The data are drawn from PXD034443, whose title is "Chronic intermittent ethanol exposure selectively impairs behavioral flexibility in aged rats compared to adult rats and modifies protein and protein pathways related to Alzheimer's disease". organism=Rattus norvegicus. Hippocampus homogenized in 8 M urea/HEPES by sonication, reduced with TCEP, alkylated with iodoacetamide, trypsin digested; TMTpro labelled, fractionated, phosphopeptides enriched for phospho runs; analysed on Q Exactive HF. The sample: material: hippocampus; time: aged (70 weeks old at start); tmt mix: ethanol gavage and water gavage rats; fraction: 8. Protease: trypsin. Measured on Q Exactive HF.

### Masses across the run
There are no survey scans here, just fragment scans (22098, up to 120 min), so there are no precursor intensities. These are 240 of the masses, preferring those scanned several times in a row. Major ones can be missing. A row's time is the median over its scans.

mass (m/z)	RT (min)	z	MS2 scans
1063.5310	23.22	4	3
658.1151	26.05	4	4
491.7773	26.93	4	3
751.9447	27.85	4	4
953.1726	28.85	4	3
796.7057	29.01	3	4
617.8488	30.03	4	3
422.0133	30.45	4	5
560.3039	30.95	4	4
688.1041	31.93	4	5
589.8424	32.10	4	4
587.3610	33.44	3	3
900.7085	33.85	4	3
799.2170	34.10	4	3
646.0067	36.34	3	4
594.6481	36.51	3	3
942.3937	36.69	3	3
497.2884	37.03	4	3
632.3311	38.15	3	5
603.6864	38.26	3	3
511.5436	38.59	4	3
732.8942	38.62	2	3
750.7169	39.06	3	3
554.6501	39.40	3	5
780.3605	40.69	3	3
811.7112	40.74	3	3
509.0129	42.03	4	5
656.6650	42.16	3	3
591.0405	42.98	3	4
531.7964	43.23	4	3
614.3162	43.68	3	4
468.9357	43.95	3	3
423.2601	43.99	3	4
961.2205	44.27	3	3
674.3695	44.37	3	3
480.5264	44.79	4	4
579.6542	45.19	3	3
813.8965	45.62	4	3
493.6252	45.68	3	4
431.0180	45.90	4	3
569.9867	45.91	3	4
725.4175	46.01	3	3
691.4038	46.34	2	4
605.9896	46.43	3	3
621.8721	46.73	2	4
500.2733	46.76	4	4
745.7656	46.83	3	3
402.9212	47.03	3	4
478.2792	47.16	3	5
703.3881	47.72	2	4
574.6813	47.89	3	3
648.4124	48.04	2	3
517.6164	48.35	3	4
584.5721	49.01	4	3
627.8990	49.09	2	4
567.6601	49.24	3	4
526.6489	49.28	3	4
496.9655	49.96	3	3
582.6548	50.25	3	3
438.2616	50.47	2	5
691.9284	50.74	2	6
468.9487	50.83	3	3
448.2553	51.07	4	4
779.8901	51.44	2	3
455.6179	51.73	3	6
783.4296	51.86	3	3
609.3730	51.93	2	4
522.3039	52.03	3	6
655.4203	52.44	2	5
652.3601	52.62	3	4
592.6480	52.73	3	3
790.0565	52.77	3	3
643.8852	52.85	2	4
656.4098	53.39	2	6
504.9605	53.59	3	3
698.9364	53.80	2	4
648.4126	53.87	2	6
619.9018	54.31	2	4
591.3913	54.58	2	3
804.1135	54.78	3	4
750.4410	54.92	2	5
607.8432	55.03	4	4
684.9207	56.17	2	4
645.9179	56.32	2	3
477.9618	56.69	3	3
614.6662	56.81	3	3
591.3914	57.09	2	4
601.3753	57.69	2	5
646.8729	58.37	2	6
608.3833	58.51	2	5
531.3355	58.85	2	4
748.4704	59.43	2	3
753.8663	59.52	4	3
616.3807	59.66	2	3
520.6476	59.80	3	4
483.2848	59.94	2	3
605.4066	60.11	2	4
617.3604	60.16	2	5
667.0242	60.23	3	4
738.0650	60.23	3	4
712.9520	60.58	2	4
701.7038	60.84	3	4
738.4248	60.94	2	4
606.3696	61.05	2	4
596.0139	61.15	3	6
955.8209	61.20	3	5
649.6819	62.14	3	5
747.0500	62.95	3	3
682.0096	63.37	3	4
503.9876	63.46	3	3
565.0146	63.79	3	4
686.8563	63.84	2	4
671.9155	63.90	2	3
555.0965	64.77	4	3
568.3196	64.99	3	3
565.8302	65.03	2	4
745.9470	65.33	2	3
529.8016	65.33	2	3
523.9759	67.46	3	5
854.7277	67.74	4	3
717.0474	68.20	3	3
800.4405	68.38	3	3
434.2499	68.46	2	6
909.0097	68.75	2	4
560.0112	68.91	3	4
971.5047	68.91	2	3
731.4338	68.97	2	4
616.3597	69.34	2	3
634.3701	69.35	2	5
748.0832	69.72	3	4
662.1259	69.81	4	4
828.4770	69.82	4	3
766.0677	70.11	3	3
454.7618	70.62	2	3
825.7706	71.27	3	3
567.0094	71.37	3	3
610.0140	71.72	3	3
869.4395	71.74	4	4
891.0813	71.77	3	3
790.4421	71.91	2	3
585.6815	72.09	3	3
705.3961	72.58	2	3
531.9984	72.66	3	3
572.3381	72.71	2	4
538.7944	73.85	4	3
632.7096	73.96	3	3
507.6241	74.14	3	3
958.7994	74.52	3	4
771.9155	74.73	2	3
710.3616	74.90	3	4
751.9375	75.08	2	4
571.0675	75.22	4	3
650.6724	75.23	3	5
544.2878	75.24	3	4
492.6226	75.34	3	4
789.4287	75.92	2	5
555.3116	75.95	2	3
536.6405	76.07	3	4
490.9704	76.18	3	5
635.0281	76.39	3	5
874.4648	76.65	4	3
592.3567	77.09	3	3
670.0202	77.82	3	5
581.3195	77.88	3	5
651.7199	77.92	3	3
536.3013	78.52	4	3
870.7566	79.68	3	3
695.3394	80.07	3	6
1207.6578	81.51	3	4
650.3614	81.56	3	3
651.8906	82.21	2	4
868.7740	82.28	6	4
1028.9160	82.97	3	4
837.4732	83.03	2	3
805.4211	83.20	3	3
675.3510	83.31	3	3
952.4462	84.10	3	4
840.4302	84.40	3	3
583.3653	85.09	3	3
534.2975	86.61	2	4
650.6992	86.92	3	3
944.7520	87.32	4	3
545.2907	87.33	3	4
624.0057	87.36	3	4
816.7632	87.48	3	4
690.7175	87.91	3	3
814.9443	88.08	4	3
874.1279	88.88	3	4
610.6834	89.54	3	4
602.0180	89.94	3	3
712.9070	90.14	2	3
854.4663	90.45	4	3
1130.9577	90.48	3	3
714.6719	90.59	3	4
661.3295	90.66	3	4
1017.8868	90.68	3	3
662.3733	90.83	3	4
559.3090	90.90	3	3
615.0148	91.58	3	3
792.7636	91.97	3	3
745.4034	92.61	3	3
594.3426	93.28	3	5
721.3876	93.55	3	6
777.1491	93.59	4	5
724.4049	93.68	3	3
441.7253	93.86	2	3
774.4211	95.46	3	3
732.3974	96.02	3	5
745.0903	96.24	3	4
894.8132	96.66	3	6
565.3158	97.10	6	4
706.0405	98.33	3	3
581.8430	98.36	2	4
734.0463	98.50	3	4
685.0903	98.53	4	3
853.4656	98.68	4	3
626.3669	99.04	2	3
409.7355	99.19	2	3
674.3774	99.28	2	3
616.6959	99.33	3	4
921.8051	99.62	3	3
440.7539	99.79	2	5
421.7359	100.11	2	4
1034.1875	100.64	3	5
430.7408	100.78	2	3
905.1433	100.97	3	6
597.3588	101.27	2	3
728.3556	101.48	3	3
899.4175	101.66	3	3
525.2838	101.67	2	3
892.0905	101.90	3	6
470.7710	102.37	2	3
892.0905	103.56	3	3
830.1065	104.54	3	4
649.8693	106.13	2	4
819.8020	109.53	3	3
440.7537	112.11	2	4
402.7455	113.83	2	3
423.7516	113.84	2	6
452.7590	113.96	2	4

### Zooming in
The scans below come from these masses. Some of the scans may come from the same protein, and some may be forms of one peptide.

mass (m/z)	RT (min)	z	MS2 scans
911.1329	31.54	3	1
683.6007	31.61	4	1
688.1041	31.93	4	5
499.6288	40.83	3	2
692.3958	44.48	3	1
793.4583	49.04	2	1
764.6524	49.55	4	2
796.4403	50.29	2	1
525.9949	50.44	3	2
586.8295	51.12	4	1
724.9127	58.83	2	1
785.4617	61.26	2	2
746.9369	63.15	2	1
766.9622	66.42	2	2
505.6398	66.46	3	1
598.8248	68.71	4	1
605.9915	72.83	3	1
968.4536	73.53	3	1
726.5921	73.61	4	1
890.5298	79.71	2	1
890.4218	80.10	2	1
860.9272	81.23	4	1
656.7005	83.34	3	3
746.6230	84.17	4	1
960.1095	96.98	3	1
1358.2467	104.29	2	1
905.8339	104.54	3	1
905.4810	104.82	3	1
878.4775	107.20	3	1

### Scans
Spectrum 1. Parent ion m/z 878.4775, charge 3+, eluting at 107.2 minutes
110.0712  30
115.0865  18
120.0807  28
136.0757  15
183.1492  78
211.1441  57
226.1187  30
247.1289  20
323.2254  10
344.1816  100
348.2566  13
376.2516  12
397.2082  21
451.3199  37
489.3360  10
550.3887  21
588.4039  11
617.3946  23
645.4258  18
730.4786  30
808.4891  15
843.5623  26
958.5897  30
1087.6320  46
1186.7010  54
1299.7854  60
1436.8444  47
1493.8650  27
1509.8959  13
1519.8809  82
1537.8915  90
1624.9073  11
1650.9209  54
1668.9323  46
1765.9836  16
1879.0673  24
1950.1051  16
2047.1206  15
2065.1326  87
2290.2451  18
Ions assigned:
- y2 +LD, 247.1289
- y3 +P, 344.1816
- b1 +[TMTpro]-A, 376.2516
- b2 +L, 489.3360
- b3 +Q, 617.3946
- b4 +L, 730.4786
- b5 +L, 843.5623
- b6 +D, 958.5897
- b7 +E, 1087.6320
- b8 +V, 1186.7010
- b9 +L, 1299.7854
- b10 +H, 1436.8444
- b11 +T, 1537.8915
- b12 +M, 1668.9323
- b13 +P, 1765.9836
- b14 +I, 1879.0673
- b15 +A, 1950.1051
- b16 +D, 2065.1326
- b18 +PQ, 2290.2451
- b11-H2O, 1519.8809
- b12-H2O, 1650.9209
- b16-H2O, 2047.1206
- a1, 348.2566
- a11, 1509.8959
- internal PI-CO, 183.1492
- internal PI, 211.1441
- internal PQ, 226.1187
- internal PIAD, 397.2082
- Imm-H, 110.0712
Candidate: [TMTpro]-ALQLLDEVLHTMPIADPQPLD
Confidence in the match: confident, 99%

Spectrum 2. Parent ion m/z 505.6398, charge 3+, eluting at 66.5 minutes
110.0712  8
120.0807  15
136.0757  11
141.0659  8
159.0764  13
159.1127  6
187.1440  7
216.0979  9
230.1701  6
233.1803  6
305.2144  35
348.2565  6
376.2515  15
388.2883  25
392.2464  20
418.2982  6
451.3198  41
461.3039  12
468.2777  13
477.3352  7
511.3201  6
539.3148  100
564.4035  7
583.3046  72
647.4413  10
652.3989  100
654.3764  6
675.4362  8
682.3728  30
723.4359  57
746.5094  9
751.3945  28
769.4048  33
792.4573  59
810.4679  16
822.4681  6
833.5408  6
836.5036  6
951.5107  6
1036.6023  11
Ions assigned:
- y1 +K[TMTpro], 451.3198
- y2 +L, 564.4035
- y3 +T[Dehydrated], 647.4413
- y4 +V, 746.5094
- y5 +S, 833.5408
- b1 +[TMTpro]-Y, 468.2777
- b2 +D, 583.3046
- b3 +V, 682.3728
- b4 +S, 769.4048
- b6 +VT[Dehydrated], 951.5107
- b4-H2O, 751.3945
- a3, 654.3764
- Imm-Y, 136.0757
- whole tag, 305.2144
Candidate: [TMTpro]-YDVSVT[Dehydrated]LK[TMTpro]
Confidence in the match: probable, 90%

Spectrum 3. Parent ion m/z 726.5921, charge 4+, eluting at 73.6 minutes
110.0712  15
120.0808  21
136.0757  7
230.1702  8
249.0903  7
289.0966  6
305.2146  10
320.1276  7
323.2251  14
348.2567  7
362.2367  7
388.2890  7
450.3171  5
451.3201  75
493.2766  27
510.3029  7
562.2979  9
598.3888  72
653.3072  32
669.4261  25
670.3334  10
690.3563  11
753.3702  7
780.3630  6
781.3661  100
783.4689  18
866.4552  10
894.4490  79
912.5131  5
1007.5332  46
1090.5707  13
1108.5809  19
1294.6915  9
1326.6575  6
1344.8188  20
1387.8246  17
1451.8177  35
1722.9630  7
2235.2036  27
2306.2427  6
Ions assigned:
- y1 +K[TMTpro], 451.3201
- y2 +F, 598.3888
- y3 +A, 669.4261
- y4 +N, 783.4689
- y5 +E, 912.5131
- b1 +[TMTpro]-G, 362.2367
- b2 +M, 493.2766
- b3 +C[Carbamidomethyl], 653.3072
- b4 +Q, 781.3661
- b5 +L, 894.4490
- b6 +I, 1007.5332
- b7 +T, 1108.5809
- b9 +M[Oxidation]A, 1326.6575
- b7-H2O, 1090.5707
- a4, 753.3702
- a5, 866.4552
- internal TM[Oxidation], 249.0903
- internal C[Carbamidomethyl]Q, 289.0966
- internal TM[Oxidation]A, 320.1276
- Imm-F, 120.0808
- whole tag, 305.2146
Candidate: [TMTpro]-GMC[Carbamidomethyl]QLITM[Oxidation]AC[Carbamidomethyl]GSC[Carbamidomethyl]SNENAFK[TMTpro]
Confidence in the match: confident, 99%

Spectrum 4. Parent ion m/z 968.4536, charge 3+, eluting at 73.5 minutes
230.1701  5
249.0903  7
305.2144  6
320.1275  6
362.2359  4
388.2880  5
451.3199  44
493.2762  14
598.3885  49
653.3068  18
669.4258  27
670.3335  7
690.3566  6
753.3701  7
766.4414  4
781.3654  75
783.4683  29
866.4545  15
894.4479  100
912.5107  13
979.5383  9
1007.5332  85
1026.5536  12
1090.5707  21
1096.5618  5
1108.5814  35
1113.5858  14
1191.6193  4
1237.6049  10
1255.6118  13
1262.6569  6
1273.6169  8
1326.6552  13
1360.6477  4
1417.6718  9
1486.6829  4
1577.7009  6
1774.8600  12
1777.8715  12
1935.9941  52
The same neutral mass as scan 3, at another charge and at about the same time. Shared peaks include scan 3's b6, b7, b9, y1, y2, y3, y4 and y5.
Ions assigned:
- y1 +K[TMTpro], 451.3199
- y2 +F, 598.3885
- y3 +A, 669.4258
- y4 +N, 783.4683
- y5 +E, 912.5107
- y6 +N, 1026.5536
- y7 +S, 1113.5858
- y8 +C[Carbamidomethyl], 1273.6169
- y9 +S, 1360.6477
- y10 +G, 1417.6718
- y11 +C[Carbamidomethyl], 1577.7009
- b1 +[TMTpro]-G, 362.2359
- b2 +M, 493.2762
- b3 +C[Carbamidomethyl], 653.3068
- b4 +Q, 781.3654
- b5 +L, 894.4479
- b6 +I, 1007.5332
- b7 +T, 1108.5814
- b8 +M[Oxidation], 1255.6118
- b9 +A, 1326.6552
- b10 +C[Carbamidomethyl], 1486.6829
- y4-NH3, 766.4414
- y7-NH3, 1096.5618
- b7-H2O, 1090.5707
- b8-CH4SO, 1191.6193
- b8-H2O, 1237.6049
- b9-CH4SO, 1262.6569
- a4, 753.3701
- a5, 866.4545
- a6, 979.5383
- internal TM[Oxidation], 249.0903
- internal TM[Oxidation]A, 320.1275
- whole tag, 305.2144
Candidate: [TMTpro]-GMC[Carbamidomethyl]QLITM[Oxidation]AC[Carbamidomethyl]GSC[Carbamidomethyl]SNENAFK[TMTpro]
Confidence in the match: confident, 99%

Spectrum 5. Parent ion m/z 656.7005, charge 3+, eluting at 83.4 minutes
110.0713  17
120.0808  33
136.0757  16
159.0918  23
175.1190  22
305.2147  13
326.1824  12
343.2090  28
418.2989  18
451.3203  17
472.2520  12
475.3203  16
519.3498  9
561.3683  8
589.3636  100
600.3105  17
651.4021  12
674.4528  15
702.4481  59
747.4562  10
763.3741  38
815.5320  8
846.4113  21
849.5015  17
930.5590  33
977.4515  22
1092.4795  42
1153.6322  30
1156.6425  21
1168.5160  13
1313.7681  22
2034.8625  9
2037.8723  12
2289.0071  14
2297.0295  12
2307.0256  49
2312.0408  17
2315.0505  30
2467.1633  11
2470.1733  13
Ions assigned:
- y1 +R, 175.1190
- Imm-W, 159.0918
- whole tag, 305.2147
Candidate: [TMTpro]-NVLDTSWPTPPPALR
Confidence in the match: possible, 60%

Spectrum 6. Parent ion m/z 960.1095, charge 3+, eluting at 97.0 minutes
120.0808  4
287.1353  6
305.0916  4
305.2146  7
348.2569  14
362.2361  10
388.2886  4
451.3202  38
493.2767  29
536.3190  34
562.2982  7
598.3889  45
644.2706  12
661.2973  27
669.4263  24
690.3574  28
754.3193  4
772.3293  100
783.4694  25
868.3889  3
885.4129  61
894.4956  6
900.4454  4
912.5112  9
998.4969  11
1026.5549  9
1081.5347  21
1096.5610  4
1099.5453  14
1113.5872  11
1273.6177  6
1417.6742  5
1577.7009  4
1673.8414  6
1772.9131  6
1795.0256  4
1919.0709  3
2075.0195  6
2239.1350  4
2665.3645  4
Relative to scan 4, this peptide measures about 25.03 Da lighter. The peaks in common include that scan's y3, y4, y5, y6, y7, y8, y10 and y11.
Ions assigned:
- y1 +K[TMTpro], 451.3202
- y2 +F, 598.3889
- y3 +A, 669.4263
- y4 +N, 783.4694
- y5 +E, 912.5112
- y6 +N, 1026.5549
- y7 +S, 1113.5872
- y8 +C[Carbamidomethyl], 1273.6177
- y10 +GS, 1417.6742
- y11 +C[Carbamidomethyl], 1577.7009
- b1 +[TMTpro]-G, 362.2361
- b2 +M, 493.2767
- b3 +C[Trioxidation], 644.2706
- b4 +Q, 772.3293
- b5 +L, 885.4129
- b6 +I, 998.4969
- b7 +T, 1099.5453
- y5-H2O, 894.4956
- y7-NH3, 1096.5610
- b4-H2O, 754.3193
- b5-NH3, 868.3889
- b7-H2O, 1081.5347
- internal C[Carbamidomethyl]GS, 305.0916
- Imm-F, 120.0808
- whole tag, 305.2146
Candidate: [TMTpro]-GMC[Trioxidation]QLITMAC[Carbamidomethyl]GSC[Carbamidomethyl]SNENAFK[TMTpro]
Confidence in the match: probable, 90%

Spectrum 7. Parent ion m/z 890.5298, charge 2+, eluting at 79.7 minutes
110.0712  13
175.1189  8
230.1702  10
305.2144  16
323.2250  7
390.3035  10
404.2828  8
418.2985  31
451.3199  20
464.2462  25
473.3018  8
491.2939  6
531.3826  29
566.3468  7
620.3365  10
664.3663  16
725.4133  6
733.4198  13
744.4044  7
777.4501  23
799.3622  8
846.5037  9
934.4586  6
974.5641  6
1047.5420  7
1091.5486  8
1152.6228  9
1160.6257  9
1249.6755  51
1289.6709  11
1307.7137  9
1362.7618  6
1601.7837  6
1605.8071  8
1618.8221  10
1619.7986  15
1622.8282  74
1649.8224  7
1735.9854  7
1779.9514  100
Ions assigned:
- y1 +K[TMTpro], 451.3199
- y2 +D, 566.3468
- y7, 1152.6228
- y8 +P, 1249.6755
- y9 +L, 1362.7618
- b1 +[TMTpro]-I, 418.2985
- b2 +L, 531.3826
- a1, 390.3035
- whole tag, 305.2144
Candidate: [TMTpro]-ILPPENFVDK[TMTpro]
Confidence in the match: confident, 99%

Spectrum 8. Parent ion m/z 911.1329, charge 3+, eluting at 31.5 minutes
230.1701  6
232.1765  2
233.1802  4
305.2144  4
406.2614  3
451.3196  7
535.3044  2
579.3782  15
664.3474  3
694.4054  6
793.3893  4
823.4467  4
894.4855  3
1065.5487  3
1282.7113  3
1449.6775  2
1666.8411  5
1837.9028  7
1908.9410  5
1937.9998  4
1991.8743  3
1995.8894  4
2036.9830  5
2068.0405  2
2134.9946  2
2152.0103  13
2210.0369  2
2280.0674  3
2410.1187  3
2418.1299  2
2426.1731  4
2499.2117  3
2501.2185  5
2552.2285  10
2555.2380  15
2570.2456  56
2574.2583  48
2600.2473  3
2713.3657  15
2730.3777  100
Ions assigned:
- y1 +K[TMTpro], 451.3196
- y3 +GA, 579.3782
- y4 +D, 694.4054
- y5 +E, 823.4467
- y6 +A, 894.4855
- y8 +GN, 1065.5487
- y12, 1449.6775
- y15 +EGK[TMTpro], 2068.0405
- b1 +[TMTpro]-T, 406.2614
- b2 +E, 535.3044
- b3 +E, 664.3474
- b4 +E, 793.3893
- b6 +GK[TMTpro], 1282.7113
- b10, 1666.8411
- b12 +GN, 1837.9028
- b13 +A, 1908.9410
- b16 +EDG, 2210.0369
- b15-H2O, 2134.9946
- whole tag, 305.2144
Candidate: [TMTpro]-TEEEGK[TMTpro]T[Dehydrated]DGEGNAEDGAK[TMTpro]
Confidence in the match: possible, 40%
Competing matches: [TMTpro]-TEEEGK[TMTpro]TD[Dehydrated]GEGNAEDGAK[TMTpro], unlikely, 30%; [TMTpro]-TEEEGK[TMTpro]TDGE[Dehydrated]GNAEDGAK[TMTpro], unlikely, 20%

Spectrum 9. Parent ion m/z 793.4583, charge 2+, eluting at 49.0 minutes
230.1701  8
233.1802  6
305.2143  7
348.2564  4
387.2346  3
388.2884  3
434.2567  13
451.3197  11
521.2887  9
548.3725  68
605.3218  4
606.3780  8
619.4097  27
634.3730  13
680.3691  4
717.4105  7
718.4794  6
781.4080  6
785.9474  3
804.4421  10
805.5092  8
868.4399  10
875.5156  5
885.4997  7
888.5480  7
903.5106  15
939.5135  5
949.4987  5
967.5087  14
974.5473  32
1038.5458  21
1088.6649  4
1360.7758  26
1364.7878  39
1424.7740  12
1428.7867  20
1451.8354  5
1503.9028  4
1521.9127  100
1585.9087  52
Ions assigned:
- y1 +K[TMTpro], 451.3197
- y2 +P, 548.3725
- y3 +A, 619.4097
- y4 +V, 718.4794
- y5 +S, 805.5092
- b1 +[TMTpro]-E, 434.2567
- b2 +S, 521.2887
- b3 +L, 634.3730
- b4 +M[Oxidation], 781.4080
- b5 +S, 868.4399
- b6 +V, 967.5087
- b7 +A, 1038.5458
- y6-CH4SO, 888.5480
- y8-CH4SO, 1088.6649
- b4-CH4SO, 717.4105
- b5-CH4SO, 804.4421
- b6-CH4SO, 903.5106
- b6-H2O, 949.4987
- b7-CH4SO, 974.5473
- a3, 606.3780
- a6, 939.5135
- precursor, 1585.9087
- whole tag, 305.2143
Candidate: [TMTpro]-ESLM[Oxidation]SVAPK[TMTpro]
Confidence in the match: confident, 99%

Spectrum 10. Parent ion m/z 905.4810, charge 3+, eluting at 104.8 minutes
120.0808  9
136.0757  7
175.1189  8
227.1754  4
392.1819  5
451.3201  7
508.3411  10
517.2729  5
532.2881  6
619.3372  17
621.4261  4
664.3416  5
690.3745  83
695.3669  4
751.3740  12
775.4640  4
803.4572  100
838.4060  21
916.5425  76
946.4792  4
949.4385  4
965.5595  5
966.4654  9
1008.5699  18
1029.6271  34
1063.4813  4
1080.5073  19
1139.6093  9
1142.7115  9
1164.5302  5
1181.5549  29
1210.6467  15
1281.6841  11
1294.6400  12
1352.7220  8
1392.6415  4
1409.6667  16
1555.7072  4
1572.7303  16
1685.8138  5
Ions assigned:
- y1 +R, 175.1189
- y4 +DNI, 517.2729
- y5 +F, 664.3416
- y6 +S, 751.3740
- y7 +S, 838.4060
- y8 +Q, 966.4654
- y9 +N, 1080.5073
- y10 +T, 1181.5549
- y11 +I, 1294.6400
- y12 +D, 1409.6667
- y13 +Y, 1572.7303
- y14 +L, 1685.8138
- b3 +[TMTpro]-DAQ, 619.3372
- b4 +A, 690.3745
- b5 +L, 803.4572
- b6 +L, 916.5425
- b7 +L, 1029.6271
- b8 +L, 1142.7115
- y8-NH3, 949.4385
- y9-NH3, 1063.4813
- y10-NH3, 1164.5302
- y12-NH3, 1392.6415
- y13-NH3, 1555.7072
- a5, 775.4640
- internal LL, 227.1754
- internal LYD, 392.1819
- Imm-F, 120.0808
- Imm-Y, 136.0757
Candidate: [TMTpro]-DAQALLLLYDITNQSSFDNIR
Confidence in the match: confident, 99%
Apparently also in the isolation window: [TMTpro]-ALIYGGEMAAAVAEVSEQLGK[TMTpro], 3+, precursor 905.83. Ions: y1 451.3201, y2 508.3411, y3 621.4261, y6 965.5595, b7 1008.5699, b8 1139.6093, b9 1210.6467, b10 1281.6841, b11 1352.7220

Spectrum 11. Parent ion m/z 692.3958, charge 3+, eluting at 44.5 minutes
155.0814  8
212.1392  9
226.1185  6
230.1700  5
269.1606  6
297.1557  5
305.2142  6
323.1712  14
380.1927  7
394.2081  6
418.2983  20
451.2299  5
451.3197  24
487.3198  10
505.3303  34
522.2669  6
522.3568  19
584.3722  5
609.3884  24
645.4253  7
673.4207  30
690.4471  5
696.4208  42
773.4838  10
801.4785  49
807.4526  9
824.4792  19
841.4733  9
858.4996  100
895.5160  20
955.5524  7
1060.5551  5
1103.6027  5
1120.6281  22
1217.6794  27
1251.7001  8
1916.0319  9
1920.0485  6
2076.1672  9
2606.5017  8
Ions assigned:
- y1 +K[TMTpro], 451.3197
- y2 +A, 522.3568
- y3 +S, 609.3884
- y4 +S, 696.4208
- y5 +Q, 824.4792
- y6 +A, 895.5160
- y8 +PQ, 1120.6281
- y9 +P, 1217.6794
- b1 +[TMTpro]-L, 418.2983
- b2 +S, 505.3303
- b4 +PA, 673.4207
- b5 +Q, 801.4785
- b6 +G, 858.4996
- b7 +P, 955.5524
- b10 +PQA, 1251.7001
- y5-NH3, 807.4526
- y8-NH3, 1103.6027
- b2-H2O, 487.3198
- b3-H2O, 584.3722
- b6-NH3, 841.4733
- a4, 645.4253
- a5, 773.4838
- internal GP, 155.0814
- internal PQ, 226.1185
- internal PAQ, 297.1557
- internal PPQ, 323.1712
- internal QGPP, 380.1927
- internal PPQA, 394.2081
- internal PAQGP, 451.2299
- internal PPQAQ, 522.2669
- whole tag, 305.2142
Candidate: [TMTpro]-LSPAQGPPQAQSSAK[TMTpro]
Confidence in the match: confident, 99%

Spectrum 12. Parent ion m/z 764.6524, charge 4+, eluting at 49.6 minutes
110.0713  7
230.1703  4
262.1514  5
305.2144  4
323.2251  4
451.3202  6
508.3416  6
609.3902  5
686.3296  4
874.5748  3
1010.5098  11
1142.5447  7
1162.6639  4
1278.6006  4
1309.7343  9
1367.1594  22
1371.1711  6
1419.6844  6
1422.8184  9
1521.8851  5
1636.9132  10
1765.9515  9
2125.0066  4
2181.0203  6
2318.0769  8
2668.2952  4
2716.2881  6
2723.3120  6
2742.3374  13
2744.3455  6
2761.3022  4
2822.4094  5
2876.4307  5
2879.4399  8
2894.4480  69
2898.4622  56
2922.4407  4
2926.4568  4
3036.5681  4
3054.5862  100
Ions assigned:
- y1 +K[TMTpro], 451.3202
- y2 +G, 508.3416
- y3 +T, 609.3902
- y11, 1419.6844
- y17, 2125.0066
- b2 +[TMTpro]-K[TMTpro]H, 874.5748
- b5 +GC[Carbamidomethyl]A, 1162.6639
- b6 +F, 1309.7343
- b7 +L, 1422.8184
- b8 +V, 1521.8851
- b9 +D, 1636.9132
- Imm-H, 110.0713
- whole tag, 305.2144
Candidate: [TMTpro]-K[TMTpro]HGC[Carbamidomethyl]AFLVDEVQTGGGC[Carbamidomethyl]TGK[TMTpro] with a sodium ion in place of a proton (+21.982 Da) (unlocalised)
Confidence in the match: probable, 90%

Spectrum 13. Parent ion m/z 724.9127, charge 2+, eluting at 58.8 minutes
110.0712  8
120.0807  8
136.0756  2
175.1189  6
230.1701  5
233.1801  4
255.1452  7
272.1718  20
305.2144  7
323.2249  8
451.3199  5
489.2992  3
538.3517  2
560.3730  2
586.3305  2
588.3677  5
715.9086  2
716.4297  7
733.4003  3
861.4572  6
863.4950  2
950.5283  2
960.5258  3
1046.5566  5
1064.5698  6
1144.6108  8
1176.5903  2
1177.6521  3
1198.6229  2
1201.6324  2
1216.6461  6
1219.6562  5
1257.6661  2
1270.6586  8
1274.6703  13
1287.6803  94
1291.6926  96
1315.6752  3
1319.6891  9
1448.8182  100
Ions assigned:
- y1 +R, 175.1189
- y2 +P, 272.1718
- y5 +SNL, 586.3305
- y6 +F, 733.4003
- y7 +Q, 861.4572
- y8 +V, 960.5258
- b2 +[TMTpro]-PS, 489.2992
- b3 +V, 588.3677
- b4 +Q, 716.4297
- b5 +F, 863.4950
- b6 +S, 950.5283
- b7 +N, 1064.5698
- b8 +L, 1177.6521
- y2-NH3, 255.1452
- b7-H2O, 1046.5566
- a3, 560.3730
- precursor-H2O^2, 715.9086
- precursor, 1448.8182
- Imm-F, 120.0807
- whole tag, 305.2144
Candidate: [TMTpro]-PSVQFSNLPR
Confidence in the match: confident, 99%

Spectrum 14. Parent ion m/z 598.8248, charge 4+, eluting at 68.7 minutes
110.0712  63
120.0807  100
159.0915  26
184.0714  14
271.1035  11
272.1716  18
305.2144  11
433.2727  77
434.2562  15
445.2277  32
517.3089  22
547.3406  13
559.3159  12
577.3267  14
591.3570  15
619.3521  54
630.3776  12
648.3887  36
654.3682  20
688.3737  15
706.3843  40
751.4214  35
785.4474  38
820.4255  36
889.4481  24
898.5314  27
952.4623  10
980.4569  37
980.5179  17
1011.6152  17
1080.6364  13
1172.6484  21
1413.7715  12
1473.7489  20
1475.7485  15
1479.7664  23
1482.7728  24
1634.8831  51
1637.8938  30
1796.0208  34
Ions assigned:
- y5, 517.3089
- y6 +H, 654.3682
- y7 +P, 751.4214
- b1 +[TMTpro]-E, 434.2562
- b2 +I, 547.3406
- b3 +T, 648.3887
- b4 +H, 785.4474
- b5 +L, 898.5314
- b6 +L, 1011.6152
- b9 +C[Carbamidomethyl]IE, 1413.7715
- b3-H2O, 630.3776
- b7-H2O^2, 577.3267
- Imm-H, 110.0712
- whole tag, 305.2144
Candidate: [TMTpro]-EITHLLC[Carbamidomethyl]IEPMPHSAIAR
Confidence in the match: confident, 99%

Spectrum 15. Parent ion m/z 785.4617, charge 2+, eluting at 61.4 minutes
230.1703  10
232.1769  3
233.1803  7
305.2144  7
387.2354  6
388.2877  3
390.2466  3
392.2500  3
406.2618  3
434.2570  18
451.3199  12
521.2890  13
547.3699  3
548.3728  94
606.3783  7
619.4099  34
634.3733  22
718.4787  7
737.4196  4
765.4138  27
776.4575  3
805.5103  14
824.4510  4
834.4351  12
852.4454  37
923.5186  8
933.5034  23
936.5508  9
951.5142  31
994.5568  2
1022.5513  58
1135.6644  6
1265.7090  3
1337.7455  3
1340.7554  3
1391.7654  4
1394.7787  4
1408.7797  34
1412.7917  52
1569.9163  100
Relative to scan 9, the neutral mass is about 15.99 Da lighter. Recurring here: scan 9's b1, b2, b3, y1, y2, y3, y4 and y5. Moved by the same mass: that scan's b4 to 765.4138, b5 to 852.4454, b6 to 951.5142, b7 to 1022.5513.
Ions assigned:
- y1 +K[TMTpro], 451.3199
- y2 +P, 548.3728
- y3 +A, 619.4099
- y4 +V, 718.4787
- y5 +S, 805.5103
- y6 +M, 936.5508
- b1 +[TMTpro]-E, 434.2570
- b2 +S, 521.2890
- b3 +L, 634.3733
- b4 +M, 765.4138
- b5 +S, 852.4454
- b6 +V, 951.5142
- b7 +A, 1022.5513
- b5-H2O, 834.4351
- b6-H2O, 933.5034
- a1, 406.2618
- a3, 606.3783
- a4, 737.4196
- a5, 824.4510
- a6, 923.5186
- a7, 994.5568
- precursor-H2O^2, 776.4575
- precursor, 1569.9163
- whole tag, 305.2144
Candidate: [TMTpro]-ESLMSVAPK[TMTpro]
Confidence in the match: confident, 99%

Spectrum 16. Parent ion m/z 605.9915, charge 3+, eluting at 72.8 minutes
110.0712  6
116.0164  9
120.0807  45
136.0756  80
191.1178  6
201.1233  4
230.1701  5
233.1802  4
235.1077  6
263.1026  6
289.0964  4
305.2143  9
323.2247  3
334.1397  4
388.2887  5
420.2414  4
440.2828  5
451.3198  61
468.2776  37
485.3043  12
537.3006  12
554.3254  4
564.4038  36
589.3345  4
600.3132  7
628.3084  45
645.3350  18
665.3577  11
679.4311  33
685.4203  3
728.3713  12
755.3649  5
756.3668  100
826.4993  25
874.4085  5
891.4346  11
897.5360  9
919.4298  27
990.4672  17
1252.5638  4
Ions assigned:
- y1 +K[TMTpro], 451.3198
- y2 +L, 564.4038
- y3 +D, 679.4311
- y4 +F, 826.4993
- y5 +A, 897.5360
- b1 +[TMTpro]-Y, 468.2776
- b2 +C[Carbamidomethyl], 628.3084
- b3 +Q, 756.3668
- b4 +Y, 919.4298
- b5 +A, 990.4672
- b7 +FD, 1252.5638
- a1, 440.2828
- a3, 728.3713
- a4, 891.4346
- precursor-NH3^3, 600.3132
- internal YA, 235.1077
- internal FD, 263.1026
- internal C[Carbamidomethyl]Q, 289.0964
- internal AFD, 334.1397
- Imm-F, 120.0807
- Imm-Y, 136.0756
- whole tag, 305.2143
Candidate: [TMTpro]-YC[Carbamidomethyl]QYAFDLK[TMTpro]
Confidence in the match: confident, 99%

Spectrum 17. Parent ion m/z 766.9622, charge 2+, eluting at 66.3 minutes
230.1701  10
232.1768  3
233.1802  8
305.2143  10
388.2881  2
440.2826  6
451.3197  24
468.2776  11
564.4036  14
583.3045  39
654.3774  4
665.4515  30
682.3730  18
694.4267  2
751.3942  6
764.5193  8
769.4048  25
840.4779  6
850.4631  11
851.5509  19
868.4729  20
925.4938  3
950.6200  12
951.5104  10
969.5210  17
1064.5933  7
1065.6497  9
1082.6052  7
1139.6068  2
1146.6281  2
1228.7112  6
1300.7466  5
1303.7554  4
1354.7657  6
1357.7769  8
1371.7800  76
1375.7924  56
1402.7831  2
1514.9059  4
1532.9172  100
Relative to scan 2, this peptide measures about 18.01 Da heavier. Recurring here: that scan's b1, b2, b3, b4, y1 and y2. Shifted by that mass: that scan's b6 to 969.5210, y3 to 665.4515, y4 to 764.5193, y5 to 851.5509.
Ions assigned:
- y1 +K[TMTpro], 451.3197
- y2 +L, 564.4036
- y3 +T, 665.4515
- y4 +V, 764.5193
- y5 +S, 851.5509
- y6 +V, 950.6200
- y7 +D, 1065.6497
- b1 +[TMTpro]-Y, 468.2776
- b2 +D, 583.3045
- b3 +V, 682.3730
- b4 +S, 769.4048
- b5 +V, 868.4729
- b6 +T, 969.5210
- b7 +L, 1082.6052
- b4-H2O, 751.3942
- b5-H2O, 850.4631
- b6-H2O, 951.5104
- b7-H2O, 1064.5933
- a1, 440.2826
- a3, 654.3774
- a5, 840.4779
- precursor, 1532.9172
- whole tag, 305.2143
Candidate: [TMTpro]-YDVSVTLK[TMTpro]
Confidence in the match: confident, 99%

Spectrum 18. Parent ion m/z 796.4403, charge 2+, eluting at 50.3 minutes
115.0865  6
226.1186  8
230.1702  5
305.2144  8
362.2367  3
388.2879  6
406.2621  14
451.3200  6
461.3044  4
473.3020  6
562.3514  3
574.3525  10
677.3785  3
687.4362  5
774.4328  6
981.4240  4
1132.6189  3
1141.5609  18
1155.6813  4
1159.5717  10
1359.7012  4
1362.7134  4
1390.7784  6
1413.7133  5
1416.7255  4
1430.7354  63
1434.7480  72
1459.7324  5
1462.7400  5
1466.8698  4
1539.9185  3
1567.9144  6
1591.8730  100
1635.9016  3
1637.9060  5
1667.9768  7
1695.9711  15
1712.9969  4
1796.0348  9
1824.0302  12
Ions assigned: no ion series assigned
Candidate: none found

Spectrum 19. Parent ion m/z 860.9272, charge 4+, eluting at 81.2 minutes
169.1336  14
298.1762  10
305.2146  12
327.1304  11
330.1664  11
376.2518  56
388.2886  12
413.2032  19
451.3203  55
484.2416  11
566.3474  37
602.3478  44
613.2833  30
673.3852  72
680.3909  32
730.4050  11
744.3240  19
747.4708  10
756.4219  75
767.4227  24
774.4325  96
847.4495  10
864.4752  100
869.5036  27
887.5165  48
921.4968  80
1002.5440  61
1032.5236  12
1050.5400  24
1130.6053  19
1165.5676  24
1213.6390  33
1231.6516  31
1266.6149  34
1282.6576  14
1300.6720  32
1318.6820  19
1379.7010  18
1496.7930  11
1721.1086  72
Ions assigned:
- y1 +K[TMTpro], 451.3203
- y2 +D, 566.3474
- y3 +N, 680.3909
- y4 +S, 767.4227
- y5 +P, 864.4752
- y6 +G, 921.4968
- y7 +E, 1050.5400
- y8 +D, 1165.5676
- y9 +T, 1266.6149
- y10 +L, 1379.7010
- b1 +[TMTpro]-A, 376.2518
- b3 +PE, 602.3478
- b4 +A, 673.3852
- b5 +T, 774.4325
- b6 +L, 887.5165
- b7 +D, 1002.5440
- b8 +Q, 1130.6053
- b9 +T, 1231.6516
- b10 +S, 1318.6820
- y5-NH3, 847.4495
- y7-H2O, 1032.5236
- b5-H2O, 756.4219
- b6-H2O, 869.5036
- b9-H2O, 1213.6390
- b10-H2O, 1300.6720
- b12-H2O, 1496.7930
- internal PVT, 298.1762
- internal TLD, 330.1664
- internal PVTD, 413.2032
- internal PVTDA, 484.2416
- internal PVTDAE, 613.2833
- whole tag, 305.2146
Candidate: [TMTpro]-APEATLDQTSPVTDAEMLTDEGPSNDK[TMTpro]
Confidence in the match: confident, 99%

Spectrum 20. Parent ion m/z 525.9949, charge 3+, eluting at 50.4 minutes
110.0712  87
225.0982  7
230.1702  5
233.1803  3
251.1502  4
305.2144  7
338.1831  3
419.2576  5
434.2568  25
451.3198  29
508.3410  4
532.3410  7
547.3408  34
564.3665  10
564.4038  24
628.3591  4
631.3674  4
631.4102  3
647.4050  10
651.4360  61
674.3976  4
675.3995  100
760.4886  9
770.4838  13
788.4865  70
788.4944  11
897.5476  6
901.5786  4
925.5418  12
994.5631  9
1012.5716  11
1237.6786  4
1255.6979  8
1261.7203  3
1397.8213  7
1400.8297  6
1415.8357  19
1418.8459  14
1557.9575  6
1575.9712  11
Ions assigned:
- y1 +K[TMTpro], 451.3198
- y2 +L, 564.4038
- y3 +S, 651.4360
- y4 +H, 788.4944
- y5 +I, 901.5786
- b1 +[TMTpro]-E, 434.2568
- b2 +L, 547.3408
- b3 +Q, 675.3995
- b4 +I, 788.4865
- b5 +H, 925.5418
- b6 +S, 1012.5716
- y4-H2O, 770.4838
- b6-H2O, 994.5631
- a3, 647.4050
- a4, 760.4886
- a5, 897.5476
- precursor, 1575.9712
- internal HS, 225.0982
- internal IH, 251.1502
- internal IHS, 338.1831
- Imm-H, 110.0712
- whole tag, 305.2144
Candidate: [TMTpro]-ELQIHSLK[TMTpro]
Confidence in the match: confident, 99%

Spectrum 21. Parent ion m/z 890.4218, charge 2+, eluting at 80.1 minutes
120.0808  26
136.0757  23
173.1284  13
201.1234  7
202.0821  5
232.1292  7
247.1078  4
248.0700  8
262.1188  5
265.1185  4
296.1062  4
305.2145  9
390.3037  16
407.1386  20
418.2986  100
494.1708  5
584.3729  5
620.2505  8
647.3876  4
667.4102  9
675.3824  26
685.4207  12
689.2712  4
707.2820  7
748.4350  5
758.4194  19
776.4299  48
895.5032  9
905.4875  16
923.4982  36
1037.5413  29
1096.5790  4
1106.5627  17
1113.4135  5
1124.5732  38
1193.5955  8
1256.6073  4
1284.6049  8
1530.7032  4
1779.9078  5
Ions assigned:
- y2 +VN, 232.1292
- b1 +[TMTpro]-L, 418.2986
- b3 +PC[Carbamidomethyl], 675.3824
- b4 +T, 776.4299
- b5 +F, 923.4982
- b6 +N, 1037.5413
- b7 +S, 1124.5732
- b8 +C[Carbamidomethyl], 1284.6049
- b4-H2O, 758.4194
- b5-H2O, 905.4875
- b7-H2O, 1106.5627
- b10-H2O, 1530.7032
- a1, 390.3037
- a3, 647.3876
- a4, 748.4350
- a5, 895.5032
- a7, 1096.5790
- a8, 1256.6073
- internal TV-CO, 173.1284
- internal TV, 201.1234
- internal NS, 202.0821
- internal YT-H2O, 247.1078
- internal SC[Carbamidomethyl], 248.0700
- internal FN, 262.1188
- internal YT, 265.1185
- internal PC[Carbamidomethyl]TFN, 620.2505
- internal PC[Carbamidomethyl]TFNS, 707.2820
- Imm-F, 120.0808
- Imm-Y, 136.0757
- whole tag, 305.2145
Candidate: [TMTpro]-LPC[Carbamidomethyl]TFNSC[Carbamidomethyl]YTVN
Confidence in the match: confident, 99%

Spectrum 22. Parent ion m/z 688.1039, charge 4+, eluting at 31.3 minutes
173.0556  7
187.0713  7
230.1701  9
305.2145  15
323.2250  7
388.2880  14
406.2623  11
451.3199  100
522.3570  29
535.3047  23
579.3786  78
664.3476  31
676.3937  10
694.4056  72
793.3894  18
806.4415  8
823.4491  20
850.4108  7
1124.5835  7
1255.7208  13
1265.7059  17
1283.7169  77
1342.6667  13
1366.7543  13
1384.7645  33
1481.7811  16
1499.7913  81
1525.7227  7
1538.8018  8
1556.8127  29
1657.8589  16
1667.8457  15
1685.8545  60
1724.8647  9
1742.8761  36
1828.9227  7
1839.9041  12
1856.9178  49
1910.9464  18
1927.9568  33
Ions assigned:
- y1 +K[TMTpro], 451.3199
- y2 +A, 522.3570
- y3 +G, 579.3786
- y4 +D, 694.4056
- y5 +E, 823.4491
- b1 +[TMTpro]-T, 406.2623
- b2 +E, 535.3047
- b3 +E, 664.3476
- b4 +E, 793.3894
- b5 +G, 850.4108
- y4-H2O, 676.3937
- internal DG, 173.0556
- internal EG, 187.0713
- whole tag, 305.2145
Candidate: [TMTpro]-TEEEGK[TMTpro]TDGEGNAEDGAK[TMTpro]
Confidence in the match: confident, 99%

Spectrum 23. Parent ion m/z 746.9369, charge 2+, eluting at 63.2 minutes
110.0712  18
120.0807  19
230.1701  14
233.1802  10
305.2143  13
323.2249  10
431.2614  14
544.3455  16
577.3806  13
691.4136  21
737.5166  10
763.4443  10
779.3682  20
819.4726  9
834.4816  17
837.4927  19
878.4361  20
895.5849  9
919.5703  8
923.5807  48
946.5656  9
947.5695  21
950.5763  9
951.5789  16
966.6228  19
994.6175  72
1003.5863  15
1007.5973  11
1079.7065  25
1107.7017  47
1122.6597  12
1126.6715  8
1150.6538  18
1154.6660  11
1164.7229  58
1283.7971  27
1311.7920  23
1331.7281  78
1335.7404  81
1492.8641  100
Ions assigned:
- b1 +[TMTpro]-K[TMTpro], 737.5166
- b3 +GE, 923.5807
- b4 +A, 994.6175
- b5 +I, 1107.7017
- b6 +G, 1164.7229
- b7 +F, 1311.7920
- a3, 895.5849
- a4, 966.6228
- a5, 1079.7065
- a7, 1283.7971
- precursor, 1492.8641
- Imm-F, 120.0807
- whole tag, 305.2143
Candidate: [TMTpro]-K[TMTpro]GEAIGFY
Confidence in the match: confident, 98%

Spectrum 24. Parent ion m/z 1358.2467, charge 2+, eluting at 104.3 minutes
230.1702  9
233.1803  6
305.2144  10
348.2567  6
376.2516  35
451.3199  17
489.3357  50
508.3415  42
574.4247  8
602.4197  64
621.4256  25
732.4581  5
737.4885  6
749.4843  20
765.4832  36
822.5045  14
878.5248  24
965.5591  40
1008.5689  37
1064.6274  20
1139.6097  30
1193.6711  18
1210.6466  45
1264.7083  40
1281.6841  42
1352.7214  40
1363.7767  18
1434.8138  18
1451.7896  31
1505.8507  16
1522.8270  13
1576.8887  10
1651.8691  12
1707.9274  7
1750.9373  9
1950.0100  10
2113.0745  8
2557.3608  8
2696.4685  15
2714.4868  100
Ions assigned:
- y1 +K[TMTpro], 451.3199
- y2 +G, 508.3415
- y3 +L, 621.4256
- y4 +Q, 749.4843
- y5 +E, 878.5248
- y6 +S, 965.5591
- y7 +V, 1064.6274
- y8 +E, 1193.6711
- y9 +A, 1264.7083
- y10 +V, 1363.7767
- y11 +A, 1434.8138
- y12 +A, 1505.8507
- y13 +A, 1576.8887
- y14 +M, 1707.9274
- b1 +[TMTpro]-A, 376.2516
- b2 +L, 489.3357
- b3 +I, 602.4197
- b4 +Y, 765.4832
- b5 +G, 822.5045
- b7 +GE, 1008.5689
- b8 +M, 1139.6097
- b9 +A, 1210.6466
- b10 +A, 1281.6841
- b11 +A, 1352.7214
- b12 +V, 1451.7896
- b13 +A, 1522.8270
- b14 +E, 1651.8691
- b15 +V, 1750.9373
- y4-NH3, 732.4581
- a1, 348.2567
- a3, 574.4247
- a4, 737.4885
- whole tag, 305.2144
Candidate: [TMTpro]-ALIYGGEMAAAVAEVSEQLGK[TMTpro]
Confidence in the match: confident, 99%

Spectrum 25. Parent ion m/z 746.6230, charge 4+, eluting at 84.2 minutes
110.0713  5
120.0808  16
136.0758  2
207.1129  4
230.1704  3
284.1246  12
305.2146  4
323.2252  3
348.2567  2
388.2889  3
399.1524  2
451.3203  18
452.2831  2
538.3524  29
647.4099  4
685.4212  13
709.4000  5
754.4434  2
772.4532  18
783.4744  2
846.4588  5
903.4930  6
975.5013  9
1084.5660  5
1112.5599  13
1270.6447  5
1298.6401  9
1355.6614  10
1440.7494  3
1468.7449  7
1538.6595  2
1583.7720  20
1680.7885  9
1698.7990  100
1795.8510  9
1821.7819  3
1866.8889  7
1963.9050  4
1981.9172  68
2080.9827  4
Ions assigned:
- y1 +K[TMTpro], 451.3203
- y2 +S, 538.3524
- y3 +F, 685.4212
- y4 +S, 772.4532
- y5 +M, 903.4930
- b1 +[TMTpro]-F, 452.2831
- b3 +WA, 709.4000
- b4 +H, 846.4588
- b5 +E, 975.5013
- b6 +H, 1112.5599
- b7 +W, 1298.6401
- b8 +G, 1355.6614
- b9 +L, 1468.7449
- b10 +D, 1583.7720
- b11 +D, 1698.7990
- b12 +P, 1795.8510
- b13 +A, 1866.8889
- b14 +D, 1981.9172
- b15 +V, 2080.9827
- y4-H2O, 754.4434
- b11-H2O, 1680.7885
- b14-H2O, 1963.9050
- a6, 1084.5660
- a7, 1270.6447
- a9, 1440.7494
- internal DPA, 284.1246
- internal DDPA, 399.1524
- Imm-H, 110.0713
- Imm-F, 120.0808
- whole tag, 305.2146
Candidate: [TMTpro]-FWAHEHWGLDDPADVMSFSK[TMTpro]
Confidence in the match: confident, 99%

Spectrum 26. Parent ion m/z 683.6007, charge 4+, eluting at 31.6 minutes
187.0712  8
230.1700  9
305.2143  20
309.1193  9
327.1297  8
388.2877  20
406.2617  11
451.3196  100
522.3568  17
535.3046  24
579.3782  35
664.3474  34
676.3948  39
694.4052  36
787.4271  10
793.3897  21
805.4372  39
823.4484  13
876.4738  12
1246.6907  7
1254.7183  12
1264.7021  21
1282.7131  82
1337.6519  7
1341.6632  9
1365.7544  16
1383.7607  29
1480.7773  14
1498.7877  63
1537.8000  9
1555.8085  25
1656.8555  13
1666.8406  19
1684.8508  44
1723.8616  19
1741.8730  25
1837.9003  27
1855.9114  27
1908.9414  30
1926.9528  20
Compared with scan 22, this peptide measures about 18.01 Da lighter. The peaks in common include scan 22's b1, b2, b3, b4, y1, y2, y3 and y4. Moved by the same mass: that scan's y5 to 805.4372.
Ions assigned:
- y1 +K[TMTpro], 451.3196
- y2 +A, 522.3568
- y3 +G, 579.3782
- y4 +D, 694.4052
- y5 +E[Dehydrated], 805.4372
- y6 +A, 876.4738
- b1 +[TMTpro]-T, 406.2617
- b2 +E, 535.3046
- b3 +E, 664.3474
- b4 +E, 793.3897
- b6 +GK[TMTpro], 1282.7131
- b7 +T, 1383.7607
- b8 +D, 1498.7877
- b9 +G, 1555.8085
- b10 +E, 1684.8508
- b11 +G, 1741.8730
- b12 +N, 1855.9114
- b13 +A, 1926.9528
- y4-H2O, 676.3948
- y5-H2O, 787.4271
- b6-H2O, 1264.7021
- b7-H2O, 1365.7544
- b8-H2O, 1480.7773
- b9-H2O, 1537.8000
- b10-H2O, 1666.8406
- b11-H2O, 1723.8616
- b12-H2O, 1837.9003
- b13-H2O, 1908.9414
- a6, 1254.7183
- a10, 1656.8555
- internal EG, 187.0712
- whole tag, 305.2143
Candidate: [TMTpro]-TEEEGK[TMTpro]TDGEGNAE[Dehydrated]DGAK[TMTpro]
Confidence in the match: possible, 55%
Competing matches: [TMTpro]-TEEEGK[TMTpro]TDGEGNAED[Dehydrated]GAK[TMTpro], unlikely, 35%

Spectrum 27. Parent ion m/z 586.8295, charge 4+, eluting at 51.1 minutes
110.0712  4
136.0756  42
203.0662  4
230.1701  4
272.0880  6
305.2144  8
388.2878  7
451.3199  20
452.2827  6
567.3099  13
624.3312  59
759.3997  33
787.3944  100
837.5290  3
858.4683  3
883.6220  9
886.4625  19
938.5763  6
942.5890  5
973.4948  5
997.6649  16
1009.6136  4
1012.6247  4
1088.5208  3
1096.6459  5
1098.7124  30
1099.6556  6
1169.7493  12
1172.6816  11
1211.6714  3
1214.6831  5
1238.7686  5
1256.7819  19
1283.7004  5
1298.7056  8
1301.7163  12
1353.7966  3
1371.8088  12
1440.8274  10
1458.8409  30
Ions assigned:
- y1 +K[TMTpro], 451.3199
- y2 +K[TMTpro], 883.6220
- y3 +N, 997.6649
- y4 +T, 1098.7124
- y5 +A, 1169.7493
- y6 +S, 1256.7819
- y7 +D, 1371.8088
- y8 +S, 1458.8409
- b1 +[TMTpro]-F, 452.2827
- b2 +D, 567.3099
- b3 +G, 624.3312
- b4 +Y, 787.3944
- b5 +V, 886.4625
- b6 +S, 973.4948
- b7 +D, 1088.5208
- y6-H2O, 1238.7686
- y7-H2O, 1353.7966
- y8-H2O, 1440.8274
- a4, 759.3997
- a5, 858.4683
- internal SD, 203.0662
- Imm-Y, 136.0756
- whole tag, 305.2144
Candidate: [TMTpro]-FDGYVSDSATNK[TMTpro]K[TMTpro]
Confidence in the match: confident, 99%

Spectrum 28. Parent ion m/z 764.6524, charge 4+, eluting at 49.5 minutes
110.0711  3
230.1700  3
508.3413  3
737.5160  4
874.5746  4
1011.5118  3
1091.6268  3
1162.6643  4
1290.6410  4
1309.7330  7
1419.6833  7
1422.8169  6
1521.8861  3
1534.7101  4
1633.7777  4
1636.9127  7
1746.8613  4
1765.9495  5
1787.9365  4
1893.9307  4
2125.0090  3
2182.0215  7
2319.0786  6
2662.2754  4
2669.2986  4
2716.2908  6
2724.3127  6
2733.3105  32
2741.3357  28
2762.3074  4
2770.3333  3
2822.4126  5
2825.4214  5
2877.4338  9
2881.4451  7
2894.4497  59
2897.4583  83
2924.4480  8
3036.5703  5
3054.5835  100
Same precursor as scan 12 and at about the same time. Recurring here: that scan's b5, b6, b7, b8, b9, y2, y11 and y17.
Ions assigned:
- y2 +GK[TMTpro], 508.3413
- y11, 1419.6833
- y12 +D, 1534.7101
- y13 +V, 1633.7777
- y14 +L, 1746.8613
- y15 +F, 1893.9307
- y17 +C[Carbamidomethyl]A, 2125.0090
- y18 +G, 2182.0215
- y19 +H, 2319.0786
- b1 +[TMTpro]-K[TMTpro], 737.5160
- b2 +H, 874.5746
- b4 +GC[Carbamidomethyl], 1091.6268
- b5 +A, 1162.6643
- b6 +F, 1309.7330
- b7 +L, 1422.8169
- b8 +V, 1521.8861
- b9 +D, 1636.9127
- b10 +E[Cation:Na], 1787.9365
- Imm-H, 110.0711
Candidate: [TMTpro]-K[TMTpro]HGC[Carbamidomethyl]AFLVDEVQTGGGC[Carbamidomethyl]TGK[TMTpro] + a sodium ion in place of a proton (+21.982 Da) (site open)
Confidence in the match: probable, 90%

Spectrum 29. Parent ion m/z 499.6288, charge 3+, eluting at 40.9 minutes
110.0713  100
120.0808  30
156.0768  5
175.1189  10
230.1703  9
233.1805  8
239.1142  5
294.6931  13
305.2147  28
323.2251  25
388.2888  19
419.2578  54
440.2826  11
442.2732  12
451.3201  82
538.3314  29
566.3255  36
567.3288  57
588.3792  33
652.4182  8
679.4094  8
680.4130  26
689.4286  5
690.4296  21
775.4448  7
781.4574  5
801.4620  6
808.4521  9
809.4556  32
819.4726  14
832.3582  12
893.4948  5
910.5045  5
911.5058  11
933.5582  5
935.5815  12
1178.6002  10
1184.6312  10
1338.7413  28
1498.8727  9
Ions assigned:
- y1 +K[TMTpro], 451.3201
- y2 +H, 588.3792
- y2^2, 294.6931
- y3 +T, 689.4286
- b1 +[TMTpro]-N, 419.2578
- b2 +F, 566.3255
- b3 +I, 679.4094
- b4 +E, 808.4521
- a2, 538.3314
- internal TH, 239.1142
- Imm-H, 110.0713
- Imm-F, 120.0808
- whole tag, 305.2147
Candidate: [TMTpro]-NFIETHK[TMTpro]
Confidence in the match: confident, 99%

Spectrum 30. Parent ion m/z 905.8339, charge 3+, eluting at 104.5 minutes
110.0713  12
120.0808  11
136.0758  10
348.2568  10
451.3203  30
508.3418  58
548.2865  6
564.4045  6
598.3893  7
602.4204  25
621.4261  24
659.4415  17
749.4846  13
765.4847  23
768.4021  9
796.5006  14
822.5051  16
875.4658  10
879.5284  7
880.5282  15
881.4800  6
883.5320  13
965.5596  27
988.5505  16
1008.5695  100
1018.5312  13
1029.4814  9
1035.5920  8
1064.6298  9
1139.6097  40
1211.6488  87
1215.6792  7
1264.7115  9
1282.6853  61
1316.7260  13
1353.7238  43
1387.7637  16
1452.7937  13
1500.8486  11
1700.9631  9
The same neutral mass as scan 24, at another charge and at about the same time. The peaks in common include scan 24's b8, y1, y2, y3, y4, y6, y7 and y9.
Ions assigned:
- y1 +K[TMTpro], 451.3203
- y2 +G, 508.3418
- y3 +L, 621.4261
- y4 +Q, 749.4846
- y6 +SE, 965.5596
- y7 +V, 1064.6298
- y9 +AE, 1264.7115
- b3 +[TMTpro]-ALI, 602.4204
- b4 +Y, 765.4847
- b5 +G, 822.5051
- b6 +G, 879.5284
- b7 +E, 1008.5695
- b8 +M, 1139.6097
- a1, 348.2568
- Imm-Y, 136.0758
Candidate: [TMTpro]-ALIYGGEMAAAVAEVSEQLGK[TMTpro]
Confidence in the match: confident, 99%

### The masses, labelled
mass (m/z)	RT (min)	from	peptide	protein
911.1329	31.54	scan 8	[TMTpro]-TEEEGK[TMTpro]T[Dehydrated]DGEGNAEDGAK[TMTpro] (site uncertain)	Scn2b
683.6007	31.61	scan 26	[TMTpro]-TEEEGK[TMTpro]TDGEGNAE[Dehydrated]DGAK[TMTpro] (site uncertain)	Scn2b
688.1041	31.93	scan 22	[TMTpro]-TEEEGK[TMTpro]TDGEGNAEDGAK[TMTpro]	Scn2b
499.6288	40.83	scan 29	[TMTpro]-NFIETHK[TMTpro]	Ubr1
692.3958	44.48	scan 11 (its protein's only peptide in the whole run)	[TMTpro]-LSPAQGPPQAQSSAK[TMTpro]	Wdr91 (rests on one peptide)
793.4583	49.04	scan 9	[TMTpro]-ESLM[Oxidation]SVAPK[TMTpro]	Abat
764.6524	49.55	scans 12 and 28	[TMTpro]-K[TMTpro]HGC[Carbamidomethyl]AFLVDEVQTGGGC[Carbamidomethyl]TGK[TMTpro] + a sodium ion in place of a proton (+21.982 Da) (site open)	Abat
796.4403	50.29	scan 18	no label	-
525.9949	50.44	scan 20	[TMTpro]-ELQIHSLK[TMTpro]	Fam169a
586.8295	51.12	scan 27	[TMTpro]-FDGYVSDSATNK[TMTpro]K[TMTpro]	Slc27a1
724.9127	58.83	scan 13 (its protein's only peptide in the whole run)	[TMTpro]-PSVQFSNLPR	Ddi2 (rests on one peptide)
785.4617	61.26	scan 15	[TMTpro]-ESLMSVAPK[TMTpro]	Abat
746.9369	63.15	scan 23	[TMTpro]-K[TMTpro]GEAIGFY	Fam169a
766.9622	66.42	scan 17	[TMTpro]-YDVSVTLK[TMTpro]	Scn2b
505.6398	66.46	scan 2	[TMTpro]-YDVSVT[Dehydrated]LK[TMTpro]	Scn2b
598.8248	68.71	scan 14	[TMTpro]-EITHLLC[Carbamidomethyl]IEPMPHSAIAR	Ubr1
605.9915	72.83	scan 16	[TMTpro]-YC[Carbamidomethyl]QYAFDLK[TMTpro]	Smad4
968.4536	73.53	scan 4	[TMTpro]-GMC[Carbamidomethyl]QLITM[Oxidation]AC[Carbamidomethyl]GSC[Carbamidomethyl]SNENAFK[TMTpro]	Abat
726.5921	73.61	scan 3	[TMTpro]-GMC[Carbamidomethyl]QLITM[Oxidation]AC[Carbamidomethyl]GSC[Carbamidomethyl]SNENAFK[TMTpro]	Abat
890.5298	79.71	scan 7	[TMTpro]-ILPPENFVDK[TMTpro]	Abat
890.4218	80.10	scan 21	[TMTpro]-LPC[Carbamidomethyl]TFNSC[Carbamidomethyl]YTVN	Scn2b
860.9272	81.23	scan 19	[TMTpro]-APEATLDQTSPVTDAEMLTDEGPSNDK[TMTpro]	Fam169a
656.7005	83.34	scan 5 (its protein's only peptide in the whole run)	[TMTpro]-NVLDTSWPTPPPALR (uncertain)	Myo1c, if the peptide is right (rests on one peptide)
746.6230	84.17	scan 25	[TMTpro]-FWAHEHWGLDDPADVMSFSK[TMTpro]	Abat
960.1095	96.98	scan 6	[TMTpro]-GMC[Trioxidation]QLITMAC[Carbamidomethyl]GSC[Carbamidomethyl]SNENAFK[TMTpro]	Abat
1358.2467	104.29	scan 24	[TMTpro]-ALIYGGEMAAAVAEVSEQLGK[TMTpro]	Slc27a1
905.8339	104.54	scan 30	[TMTpro]-ALIYGGEMAAAVAEVSEQLGK[TMTpro]	Slc27a1
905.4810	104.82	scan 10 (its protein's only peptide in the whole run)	[TMTpro]-DAQALLLLYDITNQSSFDNIR	Rab37 (rests on one peptide)
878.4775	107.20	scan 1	[TMTpro]-ALQLLDEVLHTMPIADPQPLD	Smad4

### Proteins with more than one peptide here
- Scans 1 and 16: 2 peptides of Mothers against decapentaplegic homolog 4 (Smad4, O70437). These scans cover residues 114-122 and 532-552 of its 552 residues.
- Scans 2, 8, 17, 21, 22 and 26: 3 peptides of Sodium channel regulatory subunit beta-2 (Scn2b, P54900). These scans cover residues 48-59, 108-115 and 198-215 of its 215 residues.
- Scans 3, 4, 6, 7, 9, 12, 15, 25 and 28: 5 peptides of 4-aminobutyrate aminotransferase, mitochondrial (Abat, P50554). These scans cover residues 133-142, 145-173 and 318-357 of its 500 residues.
- Scans 14 and 29: 2 peptides of E3 ubiquitin-protein ligase (Ubr1, D5MTG9). These scans cover residues 771-788 and 1046-1052 of its 1757 residues.
- Scans 19, 20 and 23: 3 peptides of Family with sequence similarity 169, member A (Fam169a, A0A8I6G2A6). These scans cover residues 154-161, 303-310 and 479-505 of its 666 residues.
- Scans 24, 27 and 30: 2 peptides of Long-chain fatty acid transport protein 1 (Slc27a1, P97849). These scans cover residues 178-198 and 463-475 of its 646 residues.